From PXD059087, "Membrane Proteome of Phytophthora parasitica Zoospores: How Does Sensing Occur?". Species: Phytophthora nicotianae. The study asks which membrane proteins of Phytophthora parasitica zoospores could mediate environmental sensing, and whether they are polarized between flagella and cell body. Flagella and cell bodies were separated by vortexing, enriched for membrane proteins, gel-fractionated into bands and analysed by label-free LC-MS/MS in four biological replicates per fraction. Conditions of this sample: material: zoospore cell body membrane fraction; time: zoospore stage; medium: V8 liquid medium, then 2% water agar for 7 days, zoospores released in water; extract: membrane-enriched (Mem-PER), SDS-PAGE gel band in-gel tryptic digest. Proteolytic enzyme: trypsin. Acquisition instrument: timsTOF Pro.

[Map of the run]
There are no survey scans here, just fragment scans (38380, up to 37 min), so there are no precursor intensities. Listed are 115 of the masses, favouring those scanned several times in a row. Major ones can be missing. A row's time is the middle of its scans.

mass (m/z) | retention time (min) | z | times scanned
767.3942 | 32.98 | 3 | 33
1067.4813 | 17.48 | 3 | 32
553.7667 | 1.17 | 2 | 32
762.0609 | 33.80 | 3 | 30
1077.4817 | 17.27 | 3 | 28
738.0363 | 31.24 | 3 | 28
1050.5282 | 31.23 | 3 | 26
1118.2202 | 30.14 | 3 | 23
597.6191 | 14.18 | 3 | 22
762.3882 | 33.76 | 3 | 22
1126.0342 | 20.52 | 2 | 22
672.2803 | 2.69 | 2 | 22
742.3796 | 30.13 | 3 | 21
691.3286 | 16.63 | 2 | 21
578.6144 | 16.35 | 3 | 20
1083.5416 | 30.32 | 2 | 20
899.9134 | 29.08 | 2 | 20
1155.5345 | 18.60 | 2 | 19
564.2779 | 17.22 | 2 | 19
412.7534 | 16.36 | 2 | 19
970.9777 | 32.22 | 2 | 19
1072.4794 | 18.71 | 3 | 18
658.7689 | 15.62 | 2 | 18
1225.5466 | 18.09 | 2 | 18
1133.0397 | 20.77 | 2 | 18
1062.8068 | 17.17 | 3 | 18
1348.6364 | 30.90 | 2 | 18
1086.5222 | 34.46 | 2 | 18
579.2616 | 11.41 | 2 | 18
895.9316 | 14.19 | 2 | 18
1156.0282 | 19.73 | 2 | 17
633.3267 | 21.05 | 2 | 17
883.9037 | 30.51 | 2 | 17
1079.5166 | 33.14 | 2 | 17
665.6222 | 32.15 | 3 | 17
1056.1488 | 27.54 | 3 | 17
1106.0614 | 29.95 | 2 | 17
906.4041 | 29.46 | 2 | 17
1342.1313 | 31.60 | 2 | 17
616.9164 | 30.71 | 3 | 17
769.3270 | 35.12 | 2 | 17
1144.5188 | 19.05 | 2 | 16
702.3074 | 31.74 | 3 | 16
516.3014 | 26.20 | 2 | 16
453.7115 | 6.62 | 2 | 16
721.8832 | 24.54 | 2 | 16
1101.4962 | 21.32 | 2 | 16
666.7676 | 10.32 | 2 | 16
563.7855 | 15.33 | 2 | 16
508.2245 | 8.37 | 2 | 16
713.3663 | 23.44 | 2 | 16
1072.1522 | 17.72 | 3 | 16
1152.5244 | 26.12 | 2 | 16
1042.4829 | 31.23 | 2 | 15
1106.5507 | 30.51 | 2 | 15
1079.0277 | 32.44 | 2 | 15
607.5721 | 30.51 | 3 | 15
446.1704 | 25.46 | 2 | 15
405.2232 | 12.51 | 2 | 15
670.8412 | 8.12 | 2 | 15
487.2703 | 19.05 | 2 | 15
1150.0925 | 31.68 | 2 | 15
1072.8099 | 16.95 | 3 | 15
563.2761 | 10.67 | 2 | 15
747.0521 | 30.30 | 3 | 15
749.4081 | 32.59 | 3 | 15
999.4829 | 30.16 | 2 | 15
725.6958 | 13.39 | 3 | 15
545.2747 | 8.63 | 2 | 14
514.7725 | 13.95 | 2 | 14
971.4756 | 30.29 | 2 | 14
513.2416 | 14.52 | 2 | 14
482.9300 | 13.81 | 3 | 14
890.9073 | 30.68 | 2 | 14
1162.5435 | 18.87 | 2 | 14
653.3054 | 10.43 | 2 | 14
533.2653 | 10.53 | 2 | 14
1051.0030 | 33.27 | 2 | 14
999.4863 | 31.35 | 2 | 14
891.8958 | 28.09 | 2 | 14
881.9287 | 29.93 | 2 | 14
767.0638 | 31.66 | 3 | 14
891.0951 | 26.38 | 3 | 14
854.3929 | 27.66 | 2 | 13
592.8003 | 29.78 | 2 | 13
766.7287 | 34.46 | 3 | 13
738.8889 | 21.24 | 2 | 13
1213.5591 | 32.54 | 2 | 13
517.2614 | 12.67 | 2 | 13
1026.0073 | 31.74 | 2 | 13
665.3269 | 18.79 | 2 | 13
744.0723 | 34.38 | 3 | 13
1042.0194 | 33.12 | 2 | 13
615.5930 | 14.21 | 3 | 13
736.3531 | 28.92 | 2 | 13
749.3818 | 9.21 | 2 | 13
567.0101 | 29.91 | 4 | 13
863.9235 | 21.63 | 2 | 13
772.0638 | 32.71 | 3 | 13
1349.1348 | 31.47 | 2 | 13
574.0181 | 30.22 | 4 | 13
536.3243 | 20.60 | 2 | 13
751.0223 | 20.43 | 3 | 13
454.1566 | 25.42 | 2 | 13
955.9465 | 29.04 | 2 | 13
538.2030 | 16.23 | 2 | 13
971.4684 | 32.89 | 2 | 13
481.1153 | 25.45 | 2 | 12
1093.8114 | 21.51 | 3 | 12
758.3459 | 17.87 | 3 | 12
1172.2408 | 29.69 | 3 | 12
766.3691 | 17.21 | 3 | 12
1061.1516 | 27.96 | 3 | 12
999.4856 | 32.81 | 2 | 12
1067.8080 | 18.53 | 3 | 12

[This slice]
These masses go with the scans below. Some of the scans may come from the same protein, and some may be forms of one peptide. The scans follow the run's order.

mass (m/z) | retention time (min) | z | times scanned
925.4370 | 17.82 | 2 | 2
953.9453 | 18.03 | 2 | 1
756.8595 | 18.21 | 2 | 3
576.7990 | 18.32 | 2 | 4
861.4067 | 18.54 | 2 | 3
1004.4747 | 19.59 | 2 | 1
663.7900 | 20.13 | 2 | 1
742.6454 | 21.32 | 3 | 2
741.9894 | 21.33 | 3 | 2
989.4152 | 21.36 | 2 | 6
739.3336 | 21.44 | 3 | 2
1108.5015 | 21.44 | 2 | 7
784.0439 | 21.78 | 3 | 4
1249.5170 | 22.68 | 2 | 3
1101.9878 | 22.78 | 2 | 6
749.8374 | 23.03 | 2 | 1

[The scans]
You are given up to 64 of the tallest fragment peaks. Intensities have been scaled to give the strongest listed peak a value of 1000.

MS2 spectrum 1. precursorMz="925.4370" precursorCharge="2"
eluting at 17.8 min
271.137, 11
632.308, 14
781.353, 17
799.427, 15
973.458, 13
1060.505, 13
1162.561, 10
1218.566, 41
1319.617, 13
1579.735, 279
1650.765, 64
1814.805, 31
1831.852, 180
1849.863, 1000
Peak labels: b(3) (271.137), b(6) (632.308), y(14)-18^2+ (781.353), y(7) (799.427), y(11) (1218.566), y(12) (1319.617), y(14) (1579.735), y(15) (1650.765), p (1849.863)
Hits:
1) QAAPYTATSC(cam)TSTLSYK [90%]
Protein: a variant or close relative of Uncharacterized protein (AM587_10004340, A0A0W8CW84)

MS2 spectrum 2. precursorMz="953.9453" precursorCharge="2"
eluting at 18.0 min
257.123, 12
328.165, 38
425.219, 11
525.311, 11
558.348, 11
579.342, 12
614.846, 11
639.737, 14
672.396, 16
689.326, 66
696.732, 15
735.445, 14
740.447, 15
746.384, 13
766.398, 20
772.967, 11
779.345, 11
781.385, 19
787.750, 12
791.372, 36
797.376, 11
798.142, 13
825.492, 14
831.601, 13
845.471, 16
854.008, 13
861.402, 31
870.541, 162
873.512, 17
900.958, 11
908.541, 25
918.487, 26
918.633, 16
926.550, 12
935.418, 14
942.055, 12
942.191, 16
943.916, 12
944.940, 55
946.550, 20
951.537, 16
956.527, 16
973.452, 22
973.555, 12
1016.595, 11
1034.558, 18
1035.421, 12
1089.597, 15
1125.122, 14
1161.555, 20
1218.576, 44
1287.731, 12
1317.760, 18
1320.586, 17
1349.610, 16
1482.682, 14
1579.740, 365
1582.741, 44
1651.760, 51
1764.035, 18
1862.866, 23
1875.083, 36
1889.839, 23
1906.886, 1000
Peak labels: b(3) (257.123), b(4) (328.165), b(5) (425.219), b(7) (689.326), b(9) (861.402), p-18^2+ (944.940), y(11) (1218.576), y(13) (1482.682), y(14) (1579.740), p (1906.886)
Hits:
1) GQAAPYTATSC(cam)TSTLSYK [40%]
Protein: a variant or close relative of Uncharacterized protein (AM587_10004340, A0A0W8CW84), if the peptide is right

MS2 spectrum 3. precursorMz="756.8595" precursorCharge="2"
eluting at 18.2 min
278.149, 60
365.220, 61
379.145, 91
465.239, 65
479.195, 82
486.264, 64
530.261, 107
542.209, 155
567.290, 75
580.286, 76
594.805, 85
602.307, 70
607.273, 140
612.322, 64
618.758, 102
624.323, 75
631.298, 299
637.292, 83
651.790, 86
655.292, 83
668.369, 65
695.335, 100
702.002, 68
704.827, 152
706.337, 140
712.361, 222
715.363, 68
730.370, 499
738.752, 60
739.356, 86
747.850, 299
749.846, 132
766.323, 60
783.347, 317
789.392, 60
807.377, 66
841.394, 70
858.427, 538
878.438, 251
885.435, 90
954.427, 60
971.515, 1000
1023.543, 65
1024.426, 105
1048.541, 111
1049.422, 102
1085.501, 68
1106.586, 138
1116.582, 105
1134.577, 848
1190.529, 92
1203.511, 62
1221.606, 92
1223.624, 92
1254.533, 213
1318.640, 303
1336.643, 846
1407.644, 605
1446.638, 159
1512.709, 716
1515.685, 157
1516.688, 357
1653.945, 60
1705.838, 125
Peak labels: y(4) (379.145), b(10)^2+ (486.264), b(6) (530.261), y(5) (542.209), b(12)-18^2+ (602.307), b(7) (631.298), y(6) (655.292), b(14)-18^2+ (695.335), b(8)-18 (712.361), b(8) (730.370), p-18^2+ (747.850), y(7)-17 (766.323), y(7) (783.347), b(9)-17 (841.394), b(9) (858.427), b(10) (971.515), a(11) (1106.586), b(11) (1134.577), b(12) (1221.606), b(13)-18 (1318.640), b(13) (1336.643), p (1512.709)
Hits:
1) KADGSATVQLYSDAS [99%]
Protein: a variant or close relative of Uncharacterized protein (AM587_10004340, A0A0W8CW84)

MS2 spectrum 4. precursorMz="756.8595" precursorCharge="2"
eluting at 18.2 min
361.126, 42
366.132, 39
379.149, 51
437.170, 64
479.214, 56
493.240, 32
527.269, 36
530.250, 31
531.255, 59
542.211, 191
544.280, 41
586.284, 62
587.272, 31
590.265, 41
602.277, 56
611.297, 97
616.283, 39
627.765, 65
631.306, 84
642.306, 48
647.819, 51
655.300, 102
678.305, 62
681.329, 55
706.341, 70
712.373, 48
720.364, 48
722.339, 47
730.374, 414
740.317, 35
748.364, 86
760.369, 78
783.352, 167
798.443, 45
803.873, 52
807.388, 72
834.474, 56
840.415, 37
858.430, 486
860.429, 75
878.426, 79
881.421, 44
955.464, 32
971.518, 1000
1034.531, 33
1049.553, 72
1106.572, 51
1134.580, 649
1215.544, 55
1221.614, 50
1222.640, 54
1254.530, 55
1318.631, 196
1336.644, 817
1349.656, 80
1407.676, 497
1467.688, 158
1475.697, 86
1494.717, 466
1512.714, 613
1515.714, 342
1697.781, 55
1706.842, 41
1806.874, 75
The same precursor as scan 3 and at about the same time. The peaks in common include scan 3's b(10), b(11), b(12), b(13), y(4), y(5), y(6) and y(7).
Peak labels: int. YSD (366.132), y(4) (379.149), int. YSDA (437.170), int. LYSD (479.214), y(5) (542.211), b(7) (631.306), y(6) (655.300), b(8) (730.374), y(7) (783.352), b(9)-18 (840.415), b(9) (858.430), b(10) (971.518), b(11) (1134.580), b(12) (1221.614), b(13)-18 (1318.631), b(13) (1336.644), b(14) (1407.676), p (1512.714)
Hits:
1) KADGSATVQLYSDAS [99%]
Protein: a variant or close relative of Uncharacterized protein (AM587_10004340, A0A0W8CW84)

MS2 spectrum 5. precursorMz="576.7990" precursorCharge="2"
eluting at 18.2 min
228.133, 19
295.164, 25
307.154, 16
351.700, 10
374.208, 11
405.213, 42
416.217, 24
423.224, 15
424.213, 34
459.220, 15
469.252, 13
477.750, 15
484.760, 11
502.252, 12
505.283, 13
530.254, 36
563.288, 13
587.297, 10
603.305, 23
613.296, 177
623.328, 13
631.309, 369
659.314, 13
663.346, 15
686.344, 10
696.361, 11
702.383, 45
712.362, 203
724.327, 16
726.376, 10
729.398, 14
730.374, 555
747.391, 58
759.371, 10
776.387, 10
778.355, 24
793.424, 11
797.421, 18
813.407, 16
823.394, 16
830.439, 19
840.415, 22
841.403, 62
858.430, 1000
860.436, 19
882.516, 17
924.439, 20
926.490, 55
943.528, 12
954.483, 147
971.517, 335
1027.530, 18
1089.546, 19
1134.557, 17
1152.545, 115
Relative to scan 3, this peptide measures about 360.12 Da lighter. Recurring here: that scan's b(6), b(7), b(8), b(9) and b(10). Shifted by that mass: that scan's y(6) to 295.164 (y(2) here), y(7) to 423.224 (y(3) here).
Peak labels: int. VQ (228.133), y(2) (295.164), b(7)-18^2+ (307.154), y(3)-18 (405.213), y(3) (423.224), b(5) (459.220), b(10)-17^2+ (477.750), b(6) (530.254), b(7)-18 (613.296), b(7) (631.309), a(8) (702.383), b(8)-18 (712.362), b(8) (730.374), a(9) (830.439), b(9)-18 (840.415), b(9)-17 (841.403), b(9) (858.430), b(10)-17 (954.483), b(10) (971.517)
Hits:
1) KADGSATVQLY [99%]
Protein: a variant or close relative of Uncharacterized protein (AM587_10004340, A0A0W8CW84)

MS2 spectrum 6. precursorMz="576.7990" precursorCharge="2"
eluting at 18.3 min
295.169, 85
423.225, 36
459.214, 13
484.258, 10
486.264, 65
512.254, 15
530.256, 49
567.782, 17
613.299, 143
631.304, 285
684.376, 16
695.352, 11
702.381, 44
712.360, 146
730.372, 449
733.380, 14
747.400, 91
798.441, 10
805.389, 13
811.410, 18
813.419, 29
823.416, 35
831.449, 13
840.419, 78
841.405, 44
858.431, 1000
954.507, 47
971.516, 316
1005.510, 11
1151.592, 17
Same precursor as scan 5 and at about the same time. Recurring here: that scan's b(6), b(7), b(8), b(9), b(10) and y(3).
Peak labels: y(3) (423.225), b(10)^2+ (486.264), b(6) (530.256), b(7)-18 (613.299), b(7) (631.304), a(8) (702.381), b(8)-18 (712.360), b(8) (730.372), b(9)-18 (840.419), b(9)-17 (841.405), b(9) (858.431), b(10) (971.516)
Hits:
1) KADGSATVQLY [99%]
Protein: a variant or close relative of Uncharacterized protein (AM587_10004340, A0A0W8CW84)

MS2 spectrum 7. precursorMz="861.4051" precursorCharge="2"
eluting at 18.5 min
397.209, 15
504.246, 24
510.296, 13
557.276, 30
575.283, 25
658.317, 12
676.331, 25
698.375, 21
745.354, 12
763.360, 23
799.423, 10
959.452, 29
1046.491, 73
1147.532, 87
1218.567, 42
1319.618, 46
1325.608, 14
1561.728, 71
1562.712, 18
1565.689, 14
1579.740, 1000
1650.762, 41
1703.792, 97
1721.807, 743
Compared with scan 1, this peptide measures about 128.06 Da lighter. Recurring here: scan 1's y(7), y(11), y(12), y(14) and y(15). Moved by the same mass: scan 1's b(6) to 504.246 (b(5) here).
Peak labels: y(3) (397.209), b(5) (504.246), y(4) (510.296), b(6)-18 (557.276), b(6) (575.283), b(7)-18 (658.317), b(7) (676.331), y(6) (698.375), b(8)-18 (745.354), b(8) (763.360), y(7) (799.423), y(8) (959.452), y(9) (1046.491), y(10) (1147.532), y(11) (1218.567), y(12) (1319.618), b(13) (1325.608), y(14)-18 (1561.728), y(14)-17 (1562.712), y(14) (1579.740), y(15) (1650.762), p (1721.807)
Hits:
1) AAPYTATSC(cam)TSTLSYK [99%]
Protein: a variant or close relative of Uncharacterized protein (AM587_10004340, A0A0W8CW84)

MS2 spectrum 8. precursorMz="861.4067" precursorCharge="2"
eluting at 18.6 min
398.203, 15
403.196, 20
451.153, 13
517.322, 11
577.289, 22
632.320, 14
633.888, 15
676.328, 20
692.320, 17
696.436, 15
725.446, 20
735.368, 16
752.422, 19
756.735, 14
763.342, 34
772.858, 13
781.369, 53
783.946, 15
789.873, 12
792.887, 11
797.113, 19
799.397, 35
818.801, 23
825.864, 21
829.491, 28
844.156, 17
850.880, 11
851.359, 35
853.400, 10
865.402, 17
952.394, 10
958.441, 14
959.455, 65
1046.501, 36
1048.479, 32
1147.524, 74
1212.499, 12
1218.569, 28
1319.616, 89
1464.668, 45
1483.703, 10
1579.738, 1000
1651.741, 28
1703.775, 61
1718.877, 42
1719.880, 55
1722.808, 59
Same precursor as scan 7 and at about the same time. Recurring here: scan 7's b(7), y(8), y(9), y(10), y(11), y(12) and y(14).
Peak labels: b(4) (403.196), b(7) (676.328), y(14)-18^2+ (781.369), y(8) (959.455), y(9) (1046.501), y(10) (1147.524), b(12) (1212.499), y(11) (1218.569), y(12) (1319.616), y(13)-18 (1464.668), y(14) (1579.738)
Hits:
1) AAPYTATSC(cam)TSTLSYK [90%]
Protein: a variant or close relative of Uncharacterized protein (AM587_10004340, A0A0W8CW84)

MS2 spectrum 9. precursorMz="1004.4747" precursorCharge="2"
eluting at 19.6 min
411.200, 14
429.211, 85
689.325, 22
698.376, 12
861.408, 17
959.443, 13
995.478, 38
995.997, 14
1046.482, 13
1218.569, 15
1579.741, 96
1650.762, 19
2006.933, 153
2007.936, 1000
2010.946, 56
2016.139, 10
Against scan 1, this peptide measures about 158.08 Da heavier. Shared peaks include that scan's y(11), y(14) and y(15). Moved by the same mass: that scan's b(3) to 429.211 (b(5) here).
Peak labels: b(5)-18 (411.200), b(5) (429.211), b(7) (689.325), y(6) (698.376), b(9) (861.408), y(8) (959.443), p-18^2+ (995.478), y(9) (1046.482), y(11) (1218.569), y(14) (1579.741), y(15) (1650.762), p (2007.936)
Hits:
1) TGQAAPYTATSC(cam)TSTLSYK [90%]
Protein: a variant or close relative of Uncharacterized protein (AM587_10004340, A0A0W8CW84)

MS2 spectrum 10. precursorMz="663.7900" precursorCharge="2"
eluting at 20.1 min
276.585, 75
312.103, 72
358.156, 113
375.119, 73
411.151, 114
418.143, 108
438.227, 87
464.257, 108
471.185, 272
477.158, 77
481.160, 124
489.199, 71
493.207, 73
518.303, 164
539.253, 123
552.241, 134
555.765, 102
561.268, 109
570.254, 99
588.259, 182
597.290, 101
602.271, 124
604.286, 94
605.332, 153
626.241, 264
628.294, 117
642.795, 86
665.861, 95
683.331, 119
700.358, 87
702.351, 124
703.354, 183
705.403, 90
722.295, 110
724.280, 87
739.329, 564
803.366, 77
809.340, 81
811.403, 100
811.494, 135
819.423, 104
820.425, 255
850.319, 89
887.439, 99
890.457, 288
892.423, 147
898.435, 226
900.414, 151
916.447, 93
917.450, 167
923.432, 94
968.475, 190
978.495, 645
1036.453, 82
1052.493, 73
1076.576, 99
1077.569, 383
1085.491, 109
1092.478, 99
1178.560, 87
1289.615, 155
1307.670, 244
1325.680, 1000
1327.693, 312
Peak labels: y(3) (411.151), b(6)-18 (471.185), y(4)-17 (481.160), b(6) (489.199), int. QSYN (493.207), b(7)-18 (570.254), b(7) (588.259), y(5) (626.241), b(8)-18 (683.331), y(6)-17 (722.295), y(6) (739.329), b(9)-18 (811.403), b(10)-18 (898.435), b(10) (916.447), y(10)-17 (1036.453)
Hits:
1) SADGSAVIQSYND [75%]
Protein: a variant or close relative of Uncharacterized protein (AM587_10004340, A0A0W8CW84), if the peptide is right

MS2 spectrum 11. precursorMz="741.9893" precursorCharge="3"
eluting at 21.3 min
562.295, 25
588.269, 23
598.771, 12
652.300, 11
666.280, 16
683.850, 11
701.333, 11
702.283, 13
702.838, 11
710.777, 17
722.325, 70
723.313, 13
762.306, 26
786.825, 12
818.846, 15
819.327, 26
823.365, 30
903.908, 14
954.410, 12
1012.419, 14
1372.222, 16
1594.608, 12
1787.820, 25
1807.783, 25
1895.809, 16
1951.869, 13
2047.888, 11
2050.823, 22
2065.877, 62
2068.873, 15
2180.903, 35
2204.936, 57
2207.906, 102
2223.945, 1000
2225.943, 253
Peak labels: y(6) (562.295), b(7) (588.269), b(8) (701.333), y(7) (722.325), y(14)^2+ (762.306), y(15)^2+ (818.846), y(8) (823.365), y(17)^2+ (903.908), y(20)-18 (2047.888), y(20) (2065.877), p (2223.945)
Hits:
1) SADGSAVIQSYNDATC(cam)GTAGTR with a sodium ion in place of a proton (+21.982 Da) (unlocalised) [40%]
Protein: a variant or close relative of Uncharacterized protein (AM587_10004340, A0A0W8CW84), if the peptide is right

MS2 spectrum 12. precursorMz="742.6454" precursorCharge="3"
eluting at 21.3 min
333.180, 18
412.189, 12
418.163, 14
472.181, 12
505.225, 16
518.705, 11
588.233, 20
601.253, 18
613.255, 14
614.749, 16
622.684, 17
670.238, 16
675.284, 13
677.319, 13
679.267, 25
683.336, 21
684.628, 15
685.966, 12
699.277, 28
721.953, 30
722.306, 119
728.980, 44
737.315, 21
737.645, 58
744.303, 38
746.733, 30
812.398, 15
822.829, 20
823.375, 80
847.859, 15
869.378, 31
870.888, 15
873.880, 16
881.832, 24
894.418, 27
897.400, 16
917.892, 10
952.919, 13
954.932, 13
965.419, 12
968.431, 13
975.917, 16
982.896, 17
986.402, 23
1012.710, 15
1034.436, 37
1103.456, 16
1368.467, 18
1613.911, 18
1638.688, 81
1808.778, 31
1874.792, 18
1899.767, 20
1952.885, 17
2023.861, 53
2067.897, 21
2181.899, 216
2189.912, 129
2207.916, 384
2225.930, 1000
Peak labels: no assignments
Hits: no reliable match

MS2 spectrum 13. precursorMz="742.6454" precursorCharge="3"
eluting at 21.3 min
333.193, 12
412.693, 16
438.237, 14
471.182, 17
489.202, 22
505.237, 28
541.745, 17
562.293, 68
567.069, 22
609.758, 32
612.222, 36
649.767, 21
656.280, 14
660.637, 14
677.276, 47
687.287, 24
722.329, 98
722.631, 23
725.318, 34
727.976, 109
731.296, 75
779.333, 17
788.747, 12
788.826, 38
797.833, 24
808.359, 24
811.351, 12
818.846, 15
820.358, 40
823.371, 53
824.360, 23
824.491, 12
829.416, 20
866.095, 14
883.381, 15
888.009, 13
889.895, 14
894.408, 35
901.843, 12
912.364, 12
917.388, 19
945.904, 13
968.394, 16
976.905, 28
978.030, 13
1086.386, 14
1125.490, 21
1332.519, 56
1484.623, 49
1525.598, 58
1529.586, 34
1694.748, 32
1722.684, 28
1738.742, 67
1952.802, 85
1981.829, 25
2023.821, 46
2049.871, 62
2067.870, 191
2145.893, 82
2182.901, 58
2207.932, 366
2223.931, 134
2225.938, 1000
Peak labels: y(3) (333.193), b(6)-18 (471.182), b(6) (489.202), y(6) (562.293), y(7) (722.329), y(8) (823.371), b(9) (829.416), y(9) (894.408), y(19)-17^2+ (968.394), y(19)^2+ (976.905), b(13) (1332.519), y(14) (1525.598), y(19) (1952.802), y(20)-18 (2049.871), y(20) (2067.870), p (2225.938)
Hits:
1) SADGSAVIQSYNDATC(cam)GTAGTR with an aluminium ion in place of three protons (+23.958 Da); the site is not settled [40%]
Protein: a variant or close relative of Uncharacterized protein (AM587_10004340, A0A0W8CW84), if the peptide is right

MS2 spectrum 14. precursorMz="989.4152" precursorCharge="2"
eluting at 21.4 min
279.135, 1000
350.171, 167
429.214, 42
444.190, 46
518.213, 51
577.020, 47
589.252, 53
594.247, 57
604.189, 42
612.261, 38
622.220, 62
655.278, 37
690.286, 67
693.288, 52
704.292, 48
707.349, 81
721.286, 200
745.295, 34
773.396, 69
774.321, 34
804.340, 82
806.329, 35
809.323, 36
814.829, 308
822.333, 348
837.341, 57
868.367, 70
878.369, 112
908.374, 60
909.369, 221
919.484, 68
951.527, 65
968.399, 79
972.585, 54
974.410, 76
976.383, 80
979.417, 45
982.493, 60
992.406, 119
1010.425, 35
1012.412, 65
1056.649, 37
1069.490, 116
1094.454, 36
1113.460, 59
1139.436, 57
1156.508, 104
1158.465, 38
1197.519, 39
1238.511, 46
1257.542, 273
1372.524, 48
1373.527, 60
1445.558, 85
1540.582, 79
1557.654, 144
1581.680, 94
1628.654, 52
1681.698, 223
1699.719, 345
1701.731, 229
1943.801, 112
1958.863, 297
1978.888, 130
Peak labels: y(2) (279.135), y(3) (350.171), y(6)-17 (589.252), b(6) (622.220), a(7) (693.288), y(7) (707.349), b(7) (721.286), b(8) (822.333), b(9) (909.369), y(9) (968.399), b(10)-18 (992.406), b(10) (1010.425), y(11) (1156.508), y(12) (1257.542), b(13) (1372.524), b(13) iso1 (1373.527), b(15)-17 (1540.582), b(16) (1628.654), b(17)-18 (1681.698), b(17) (1699.719)
Hits:
1) SDASTC(cam)VTSTTC(cam)TGQAAPY [99%]
Protein: a variant or close relative of Uncharacterized protein (AM587_10004340, A0A0W8CW84)

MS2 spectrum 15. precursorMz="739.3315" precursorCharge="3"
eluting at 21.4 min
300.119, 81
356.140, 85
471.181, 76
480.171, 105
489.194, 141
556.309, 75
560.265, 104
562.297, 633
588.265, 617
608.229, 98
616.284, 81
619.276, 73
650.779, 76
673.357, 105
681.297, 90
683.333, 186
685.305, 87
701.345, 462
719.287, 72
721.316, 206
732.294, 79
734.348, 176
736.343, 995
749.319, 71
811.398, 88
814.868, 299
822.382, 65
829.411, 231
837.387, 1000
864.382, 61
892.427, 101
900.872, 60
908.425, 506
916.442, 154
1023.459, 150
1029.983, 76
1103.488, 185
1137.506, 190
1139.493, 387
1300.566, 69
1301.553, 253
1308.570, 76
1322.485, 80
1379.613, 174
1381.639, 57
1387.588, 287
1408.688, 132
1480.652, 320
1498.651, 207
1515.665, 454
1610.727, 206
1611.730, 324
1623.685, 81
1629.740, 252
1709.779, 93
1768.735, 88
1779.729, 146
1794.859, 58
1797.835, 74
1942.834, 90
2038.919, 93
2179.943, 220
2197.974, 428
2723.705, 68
Peak labels: b(6)-18 (471.181), int. SYND (480.171), b(6) (489.194), a(7) (560.265), y(6) (562.297), b(7) (588.265), y(12)^2+ (650.779), a(8) (673.357), b(8)-18 (683.333), y(13)-18^2+ (685.305), b(8) (701.345), y(7) (736.343), y(14)-18^2+ (749.319), b(9)-18 (811.398), y(15)^2+ (814.868), b(9) (829.411), y(8) (837.387), y(9) (908.425), b(10) (916.442), y(10) (1023.459), y(11) (1137.506), y(12) (1300.566), b(13) (1308.570), b(14) (1379.613), y(13) (1387.588), b(15) (1480.652), y(14)-17 (1498.651), y(14) (1515.665), y(15)-18 (1610.727), y(15)-17 (1611.730), y(16)-18 (1709.779)
Hits:
1) SADGSAVIQSYNDATC(pam)GTAGTR [90%]
Protein: a variant or close relative of Uncharacterized protein (AM587_10004340, A0A0W8CW84)

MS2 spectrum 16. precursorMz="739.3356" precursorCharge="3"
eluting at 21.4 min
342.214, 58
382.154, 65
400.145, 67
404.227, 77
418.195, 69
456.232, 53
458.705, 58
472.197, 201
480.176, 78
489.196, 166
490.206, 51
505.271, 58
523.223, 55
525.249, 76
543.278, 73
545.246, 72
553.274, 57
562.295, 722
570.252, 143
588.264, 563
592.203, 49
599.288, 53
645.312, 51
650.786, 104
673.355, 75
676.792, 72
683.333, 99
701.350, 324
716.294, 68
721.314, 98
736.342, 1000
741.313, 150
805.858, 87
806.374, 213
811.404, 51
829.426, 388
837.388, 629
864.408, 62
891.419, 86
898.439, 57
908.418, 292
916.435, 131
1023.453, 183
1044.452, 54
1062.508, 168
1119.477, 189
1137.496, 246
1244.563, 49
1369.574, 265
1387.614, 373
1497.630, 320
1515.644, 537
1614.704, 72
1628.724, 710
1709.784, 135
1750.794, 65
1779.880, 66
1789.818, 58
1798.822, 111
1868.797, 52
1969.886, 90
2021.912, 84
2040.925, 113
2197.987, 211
The same precursor as scan 15 and at about the same time. Shared peaks include scan 15's y(7), y(8), y(9), y(10), y(11), y(12)^2+, y(13) and y(14).
Peak labels: b(5)-18 (400.145), y(4) (404.227), int. SYND (480.176), b(6) (489.196), y(5) (505.271), y(6) (562.295), b(7)-18 (570.252), b(7) (588.264), y(12)^2+ (650.786), a(8) (673.355), b(8)-18 (683.333), b(8) (701.350), y(7) (736.342), y(15)-18^2+ (805.858), b(9)-18 (811.404), y(8) (837.388), y(16)^2+ (864.408), y(17)-17^2+ (891.419), b(10)-18 (898.439), y(9) (908.418), b(10) (916.435), y(10) (1023.453), y(11)-18 (1119.477), y(11) (1137.496), y(13)-18 (1369.574), y(13) (1387.614), y(14)-18 (1497.630), y(14) (1515.644), y(15) (1628.724), y(16)-18 (1709.784), y(17) (1798.822), y(20)-17 (2040.925)
Hits:
1) SADGSAVIQSYNDATC(pam)GTAGTR [90%]
Protein: a variant or close relative of Uncharacterized protein (AM587_10004340, A0A0W8CW84)

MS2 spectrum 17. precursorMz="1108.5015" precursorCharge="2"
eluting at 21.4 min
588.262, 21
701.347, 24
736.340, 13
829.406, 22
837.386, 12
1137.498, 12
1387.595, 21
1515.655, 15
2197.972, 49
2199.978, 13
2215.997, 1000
Peak labels: b(7) (588.262), b(8) (701.347), y(7) (736.340), b(9) (829.406), y(8) (837.386), y(11) (1137.498), y(13) (1387.595), y(14) (1515.655), p (2215.997)
Hits:
1) SADGSAVIQSYNDATC(pam)GTAGTR [35%]
Protein: a variant or close relative of Uncharacterized protein (AM587_10004340, A0A0W8CW84), if the peptide is right

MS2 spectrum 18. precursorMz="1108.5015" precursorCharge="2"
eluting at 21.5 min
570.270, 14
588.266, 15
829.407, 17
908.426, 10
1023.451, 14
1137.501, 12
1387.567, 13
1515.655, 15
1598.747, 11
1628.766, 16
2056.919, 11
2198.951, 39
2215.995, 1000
Peak labels: b(7) (588.266), b(9) (829.407), y(9) (908.426), y(10) (1023.451), y(11) (1137.501), y(14) (1515.655), p (2215.995)
Hits:
1) SADGSAVIQSYNDATC(pam)GTAGTR [35%]
Protein: a variant or close relative of Uncharacterized protein (AM587_10004340, A0A0W8CW84), if the peptide is right

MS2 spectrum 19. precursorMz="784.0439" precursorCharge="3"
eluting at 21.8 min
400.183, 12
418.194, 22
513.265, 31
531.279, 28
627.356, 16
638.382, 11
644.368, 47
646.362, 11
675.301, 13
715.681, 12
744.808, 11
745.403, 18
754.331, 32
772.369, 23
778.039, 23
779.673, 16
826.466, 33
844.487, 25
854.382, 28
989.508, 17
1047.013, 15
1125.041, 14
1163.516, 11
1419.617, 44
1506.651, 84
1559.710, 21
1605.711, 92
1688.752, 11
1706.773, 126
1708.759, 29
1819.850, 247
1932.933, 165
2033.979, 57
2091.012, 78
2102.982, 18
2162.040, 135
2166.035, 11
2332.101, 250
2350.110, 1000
Peak labels: b(5)-18 (400.183), b(5) (418.194), b(6)-18 (513.265), b(6) (531.279), b(7) (644.368), b(8) (745.403), p-18^3+ (778.039), b(9)-18 (826.466), b(9) (844.487), y(23)^2+ (1125.041), y(14) (1419.617), y(15) (1506.651), y(16) (1605.711), y(17)-18 (1688.752), y(17) (1706.773), y(18) (1819.850), y(19) (1932.933), y(20) (2033.979), y(21) (2091.012), b(22) (2102.982), y(22) (2162.040), p (2350.110)
Hits:
1) TSAGTLLTVSAADGSTHAC(cam)VSDTK [90%]
Protein: a variant or close relative of Uncharacterized protein (AM587_10004340, A0A0W8CW84)

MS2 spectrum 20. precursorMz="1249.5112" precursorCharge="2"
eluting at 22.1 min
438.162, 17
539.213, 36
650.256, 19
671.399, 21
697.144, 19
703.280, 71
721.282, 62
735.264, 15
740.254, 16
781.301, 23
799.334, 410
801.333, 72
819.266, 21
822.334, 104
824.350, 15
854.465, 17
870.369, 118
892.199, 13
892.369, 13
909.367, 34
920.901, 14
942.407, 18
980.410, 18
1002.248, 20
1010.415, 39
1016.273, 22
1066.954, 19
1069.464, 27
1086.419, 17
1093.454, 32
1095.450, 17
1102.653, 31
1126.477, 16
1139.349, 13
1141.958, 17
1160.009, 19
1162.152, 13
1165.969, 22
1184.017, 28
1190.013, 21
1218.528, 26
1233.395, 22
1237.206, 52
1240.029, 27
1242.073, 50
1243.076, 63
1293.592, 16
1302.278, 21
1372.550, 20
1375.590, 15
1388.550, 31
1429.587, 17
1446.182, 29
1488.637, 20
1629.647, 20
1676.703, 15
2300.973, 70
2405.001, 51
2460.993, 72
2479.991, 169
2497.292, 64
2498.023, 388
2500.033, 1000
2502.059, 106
Compared with scan 14, this peptide measures about 520.19 Da heavier. The peaks in common include that scan's b(7), b(8), b(9), b(10) and b(13). Moved by the same mass: that scan's y(2) to 799.334 (y(7) here), y(3) to 870.369 (y(8) here), y(11) to 1676.703 (y(16) here).
Peak labels: y(4) (438.162), y(5) (539.213), b(7)-18 (703.280), b(7) (721.282), y(7) (799.334), b(8) (822.334), y(8) (870.369), b(9) (909.367), b(10) (1010.415), y(10) (1069.464), b(11)-18 (1093.454), y(11) (1126.477), b(13) (1372.550), b(14) (1429.587), y(14) (1488.637), y(16) (1676.703), p (2498.023)
Hits:
1) SDASTC(cam)VTSTTC(cam)TGQAAPYTATSC(cam) [90%]
Protein: a variant or close relative of Uncharacterized protein (AM587_10004340, A0A0W8CW84)

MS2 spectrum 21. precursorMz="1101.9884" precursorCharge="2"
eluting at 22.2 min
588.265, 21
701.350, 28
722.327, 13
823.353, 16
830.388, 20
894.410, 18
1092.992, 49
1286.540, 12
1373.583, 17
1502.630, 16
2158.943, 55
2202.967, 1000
Against scan 15, the neutral mass is about 13.01 Da lighter. Shared peaks include that scan's b(7) and b(8). Shifted by that mass: that scan's y(14) to 1502.630.
Peak labels: b(7) (588.265), b(8) (701.350), y(7) (722.327), b(9) (830.388), y(9) (894.410), p-18^2+ (1092.992), y(12) (1286.540), y(13) (1373.583), y(14) (1502.630), p (2202.967)
Hits:
1) SADGSAVIQ(deam)SYNDATC(cam)GTAGTR [85%]
2) SADGSAVIQSYNDATC(cam)GTAGTR as its M+1 isotope [5%]
Deamidation and a 13C precursor both add about 1 Da.
Protein: a variant or close relative of Uncharacterized protein (AM587_10004340, A0A0W8CW84)

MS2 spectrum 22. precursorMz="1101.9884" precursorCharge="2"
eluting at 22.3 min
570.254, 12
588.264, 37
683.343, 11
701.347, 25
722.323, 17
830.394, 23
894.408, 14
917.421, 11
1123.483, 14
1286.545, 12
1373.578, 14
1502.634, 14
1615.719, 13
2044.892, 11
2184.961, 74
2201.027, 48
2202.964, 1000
Same precursor as scan 21 and at about the same time. Recurring here: scan 21's b(7), b(8), b(9), y(7), y(9), y(12), y(13) and y(14).
Peak labels: b(7)-18 (570.254), b(7) (588.264), b(8)-18 (683.343), b(8) (701.347), y(7) (722.323), b(9) (830.394), y(9) (894.408), b(10) (917.421), y(11) (1123.483), y(12) (1286.545), y(13) (1373.578), y(14) (1502.634), y(15) (1615.719), y(20) (2044.892), p (2202.964)
Hits:
1) SADGSAVIQ(deam)SYNDATC(cam)GTAGTR [90%]
Protein: a variant or close relative of Uncharacterized protein (AM587_10004340, A0A0W8CW84)

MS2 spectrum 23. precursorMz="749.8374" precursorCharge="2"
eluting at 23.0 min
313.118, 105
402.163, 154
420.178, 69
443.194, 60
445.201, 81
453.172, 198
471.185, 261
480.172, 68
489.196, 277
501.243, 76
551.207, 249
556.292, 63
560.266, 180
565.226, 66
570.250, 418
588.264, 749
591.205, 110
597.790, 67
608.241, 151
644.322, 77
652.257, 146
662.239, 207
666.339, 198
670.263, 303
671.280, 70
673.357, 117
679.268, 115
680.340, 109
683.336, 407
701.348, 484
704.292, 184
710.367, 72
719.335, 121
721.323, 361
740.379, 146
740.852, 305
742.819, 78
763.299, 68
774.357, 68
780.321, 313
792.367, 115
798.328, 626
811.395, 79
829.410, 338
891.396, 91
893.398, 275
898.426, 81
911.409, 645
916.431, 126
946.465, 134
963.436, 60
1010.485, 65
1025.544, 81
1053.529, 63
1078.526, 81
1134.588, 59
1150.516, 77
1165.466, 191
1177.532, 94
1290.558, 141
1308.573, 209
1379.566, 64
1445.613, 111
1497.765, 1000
Compared with scan 21, the neutral mass is about 704.30 Da lighter. Shared peaks include scan 21's b(7) and b(8). Shifted by that mass: that scan's y(14) to 798.328 (y(7) here).
Peak labels: b(4)-18 (313.118), y(4)-18 (402.163), y(4) (420.178), b(6)-18 (471.185), int. SYND (480.172), b(6) (489.196), a(7) (560.266), y(5)-18 (565.226), b(7)-18 (570.250), b(7) (588.264), y(6)-18 (652.257), y(6) (670.263), a(8) (673.357), b(8)-18 (683.336), b(8) (701.348), y(7)-18 (780.321), y(7) (798.328), b(9)-18 (811.395), b(9) (829.410), y(8)-18 (893.398), b(10)-18 (898.426), y(8) (911.409), b(10) (916.431), y(9) (1010.485), y(11)-18 (1150.516), b(13)-18 (1290.558), b(13) (1308.573)
Hits:
1) SADGSAVIQSYNDAT [99%]
Protein: a variant or close relative of Uncharacterized protein (AM587_10004340, A0A0W8CW84)

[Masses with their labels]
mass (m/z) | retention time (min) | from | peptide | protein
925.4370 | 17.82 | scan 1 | QAAPYTATSC(cam)TSTLSYK | a variant or close relative of Uncharacterized protein (A0A0W8CW84)
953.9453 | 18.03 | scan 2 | GQAAPYTATSC(cam)TSTLSYK (only a guess) | a variant or close relative of Uncharacterized protein (A0A0W8CW84), if the peptide is right
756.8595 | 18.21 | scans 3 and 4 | KADGSATVQLYSDAS | a variant or close relative of Uncharacterized protein (A0A0W8CW84)
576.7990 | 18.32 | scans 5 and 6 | KADGSATVQLY | a variant or close relative of Uncharacterized protein (A0A0W8CW84)
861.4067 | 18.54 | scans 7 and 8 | AAPYTATSC(cam)TSTLSYK | a variant or close relative of Uncharacterized protein (A0A0W8CW84)
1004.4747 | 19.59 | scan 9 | TGQAAPYTATSC(cam)TSTLSYK | a variant or close relative of Uncharacterized protein (A0A0W8CW84)
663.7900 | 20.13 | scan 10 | SADGSAVIQSYND (uncertain) | a variant or close relative of Uncharacterized protein (A0A0W8CW84), if the peptide is right
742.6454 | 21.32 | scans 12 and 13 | SADGSAVIQSYNDATC(cam)GTAGTR with an aluminium ion in place of three protons (+23.958 Da) (unlocalised) (only a guess) | a variant or close relative of Uncharacterized protein (A0A0W8CW84), if the peptide is right
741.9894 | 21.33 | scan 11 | SADGSAVIQSYNDATC(cam)GTAGTR with a sodium ion in place of a proton (+21.982 Da) (unlocalised) (only a guess) | a variant or close relative of Uncharacterized protein (A0A0W8CW84), if the peptide is right
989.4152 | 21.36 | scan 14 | SDASTC(cam)VTSTTC(cam)TGQAAPY | a variant or close relative of Uncharacterized protein (A0A0W8CW84)
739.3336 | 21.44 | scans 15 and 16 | SADGSAVIQSYNDATC(pam)GTAGTR | a variant or close relative of Uncharacterized protein (A0A0W8CW84)
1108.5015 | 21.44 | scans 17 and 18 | SADGSAVIQSYNDATC(pam)GTAGTR (only a guess) | a variant or close relative of Uncharacterized protein (A0A0W8CW84), if the peptide is right
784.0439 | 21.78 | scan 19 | TSAGTLLTVSAADGSTHAC(cam)VSDTK | a variant or close relative of Uncharacterized protein (A0A0W8CW84)
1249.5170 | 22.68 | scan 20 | SDASTC(cam)VTSTTC(cam)TGQAAPYTATSC(cam) | a variant or close relative of Uncharacterized protein (A0A0W8CW84)
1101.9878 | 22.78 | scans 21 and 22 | SADGSAVIQ(deam)SYNDATC(cam)GTAGTR | a variant or close relative of Uncharacterized protein (A0A0W8CW84)
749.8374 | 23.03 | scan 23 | SADGSAVIQSYNDAT | a variant or close relative of Uncharacterized protein (A0A0W8CW84)

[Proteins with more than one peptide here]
- Scans 1, 3, 4, 5, 6, 7, 8, 9, 14, 15, 16, 19, 20, 21, 22 and 23: 10 peptides of Uncharacterized protein (AM587_10004340, A0A0W8CW84) or of its close relatives. Scans 2, 10, 11, 13, 17 and 18 may belong here too.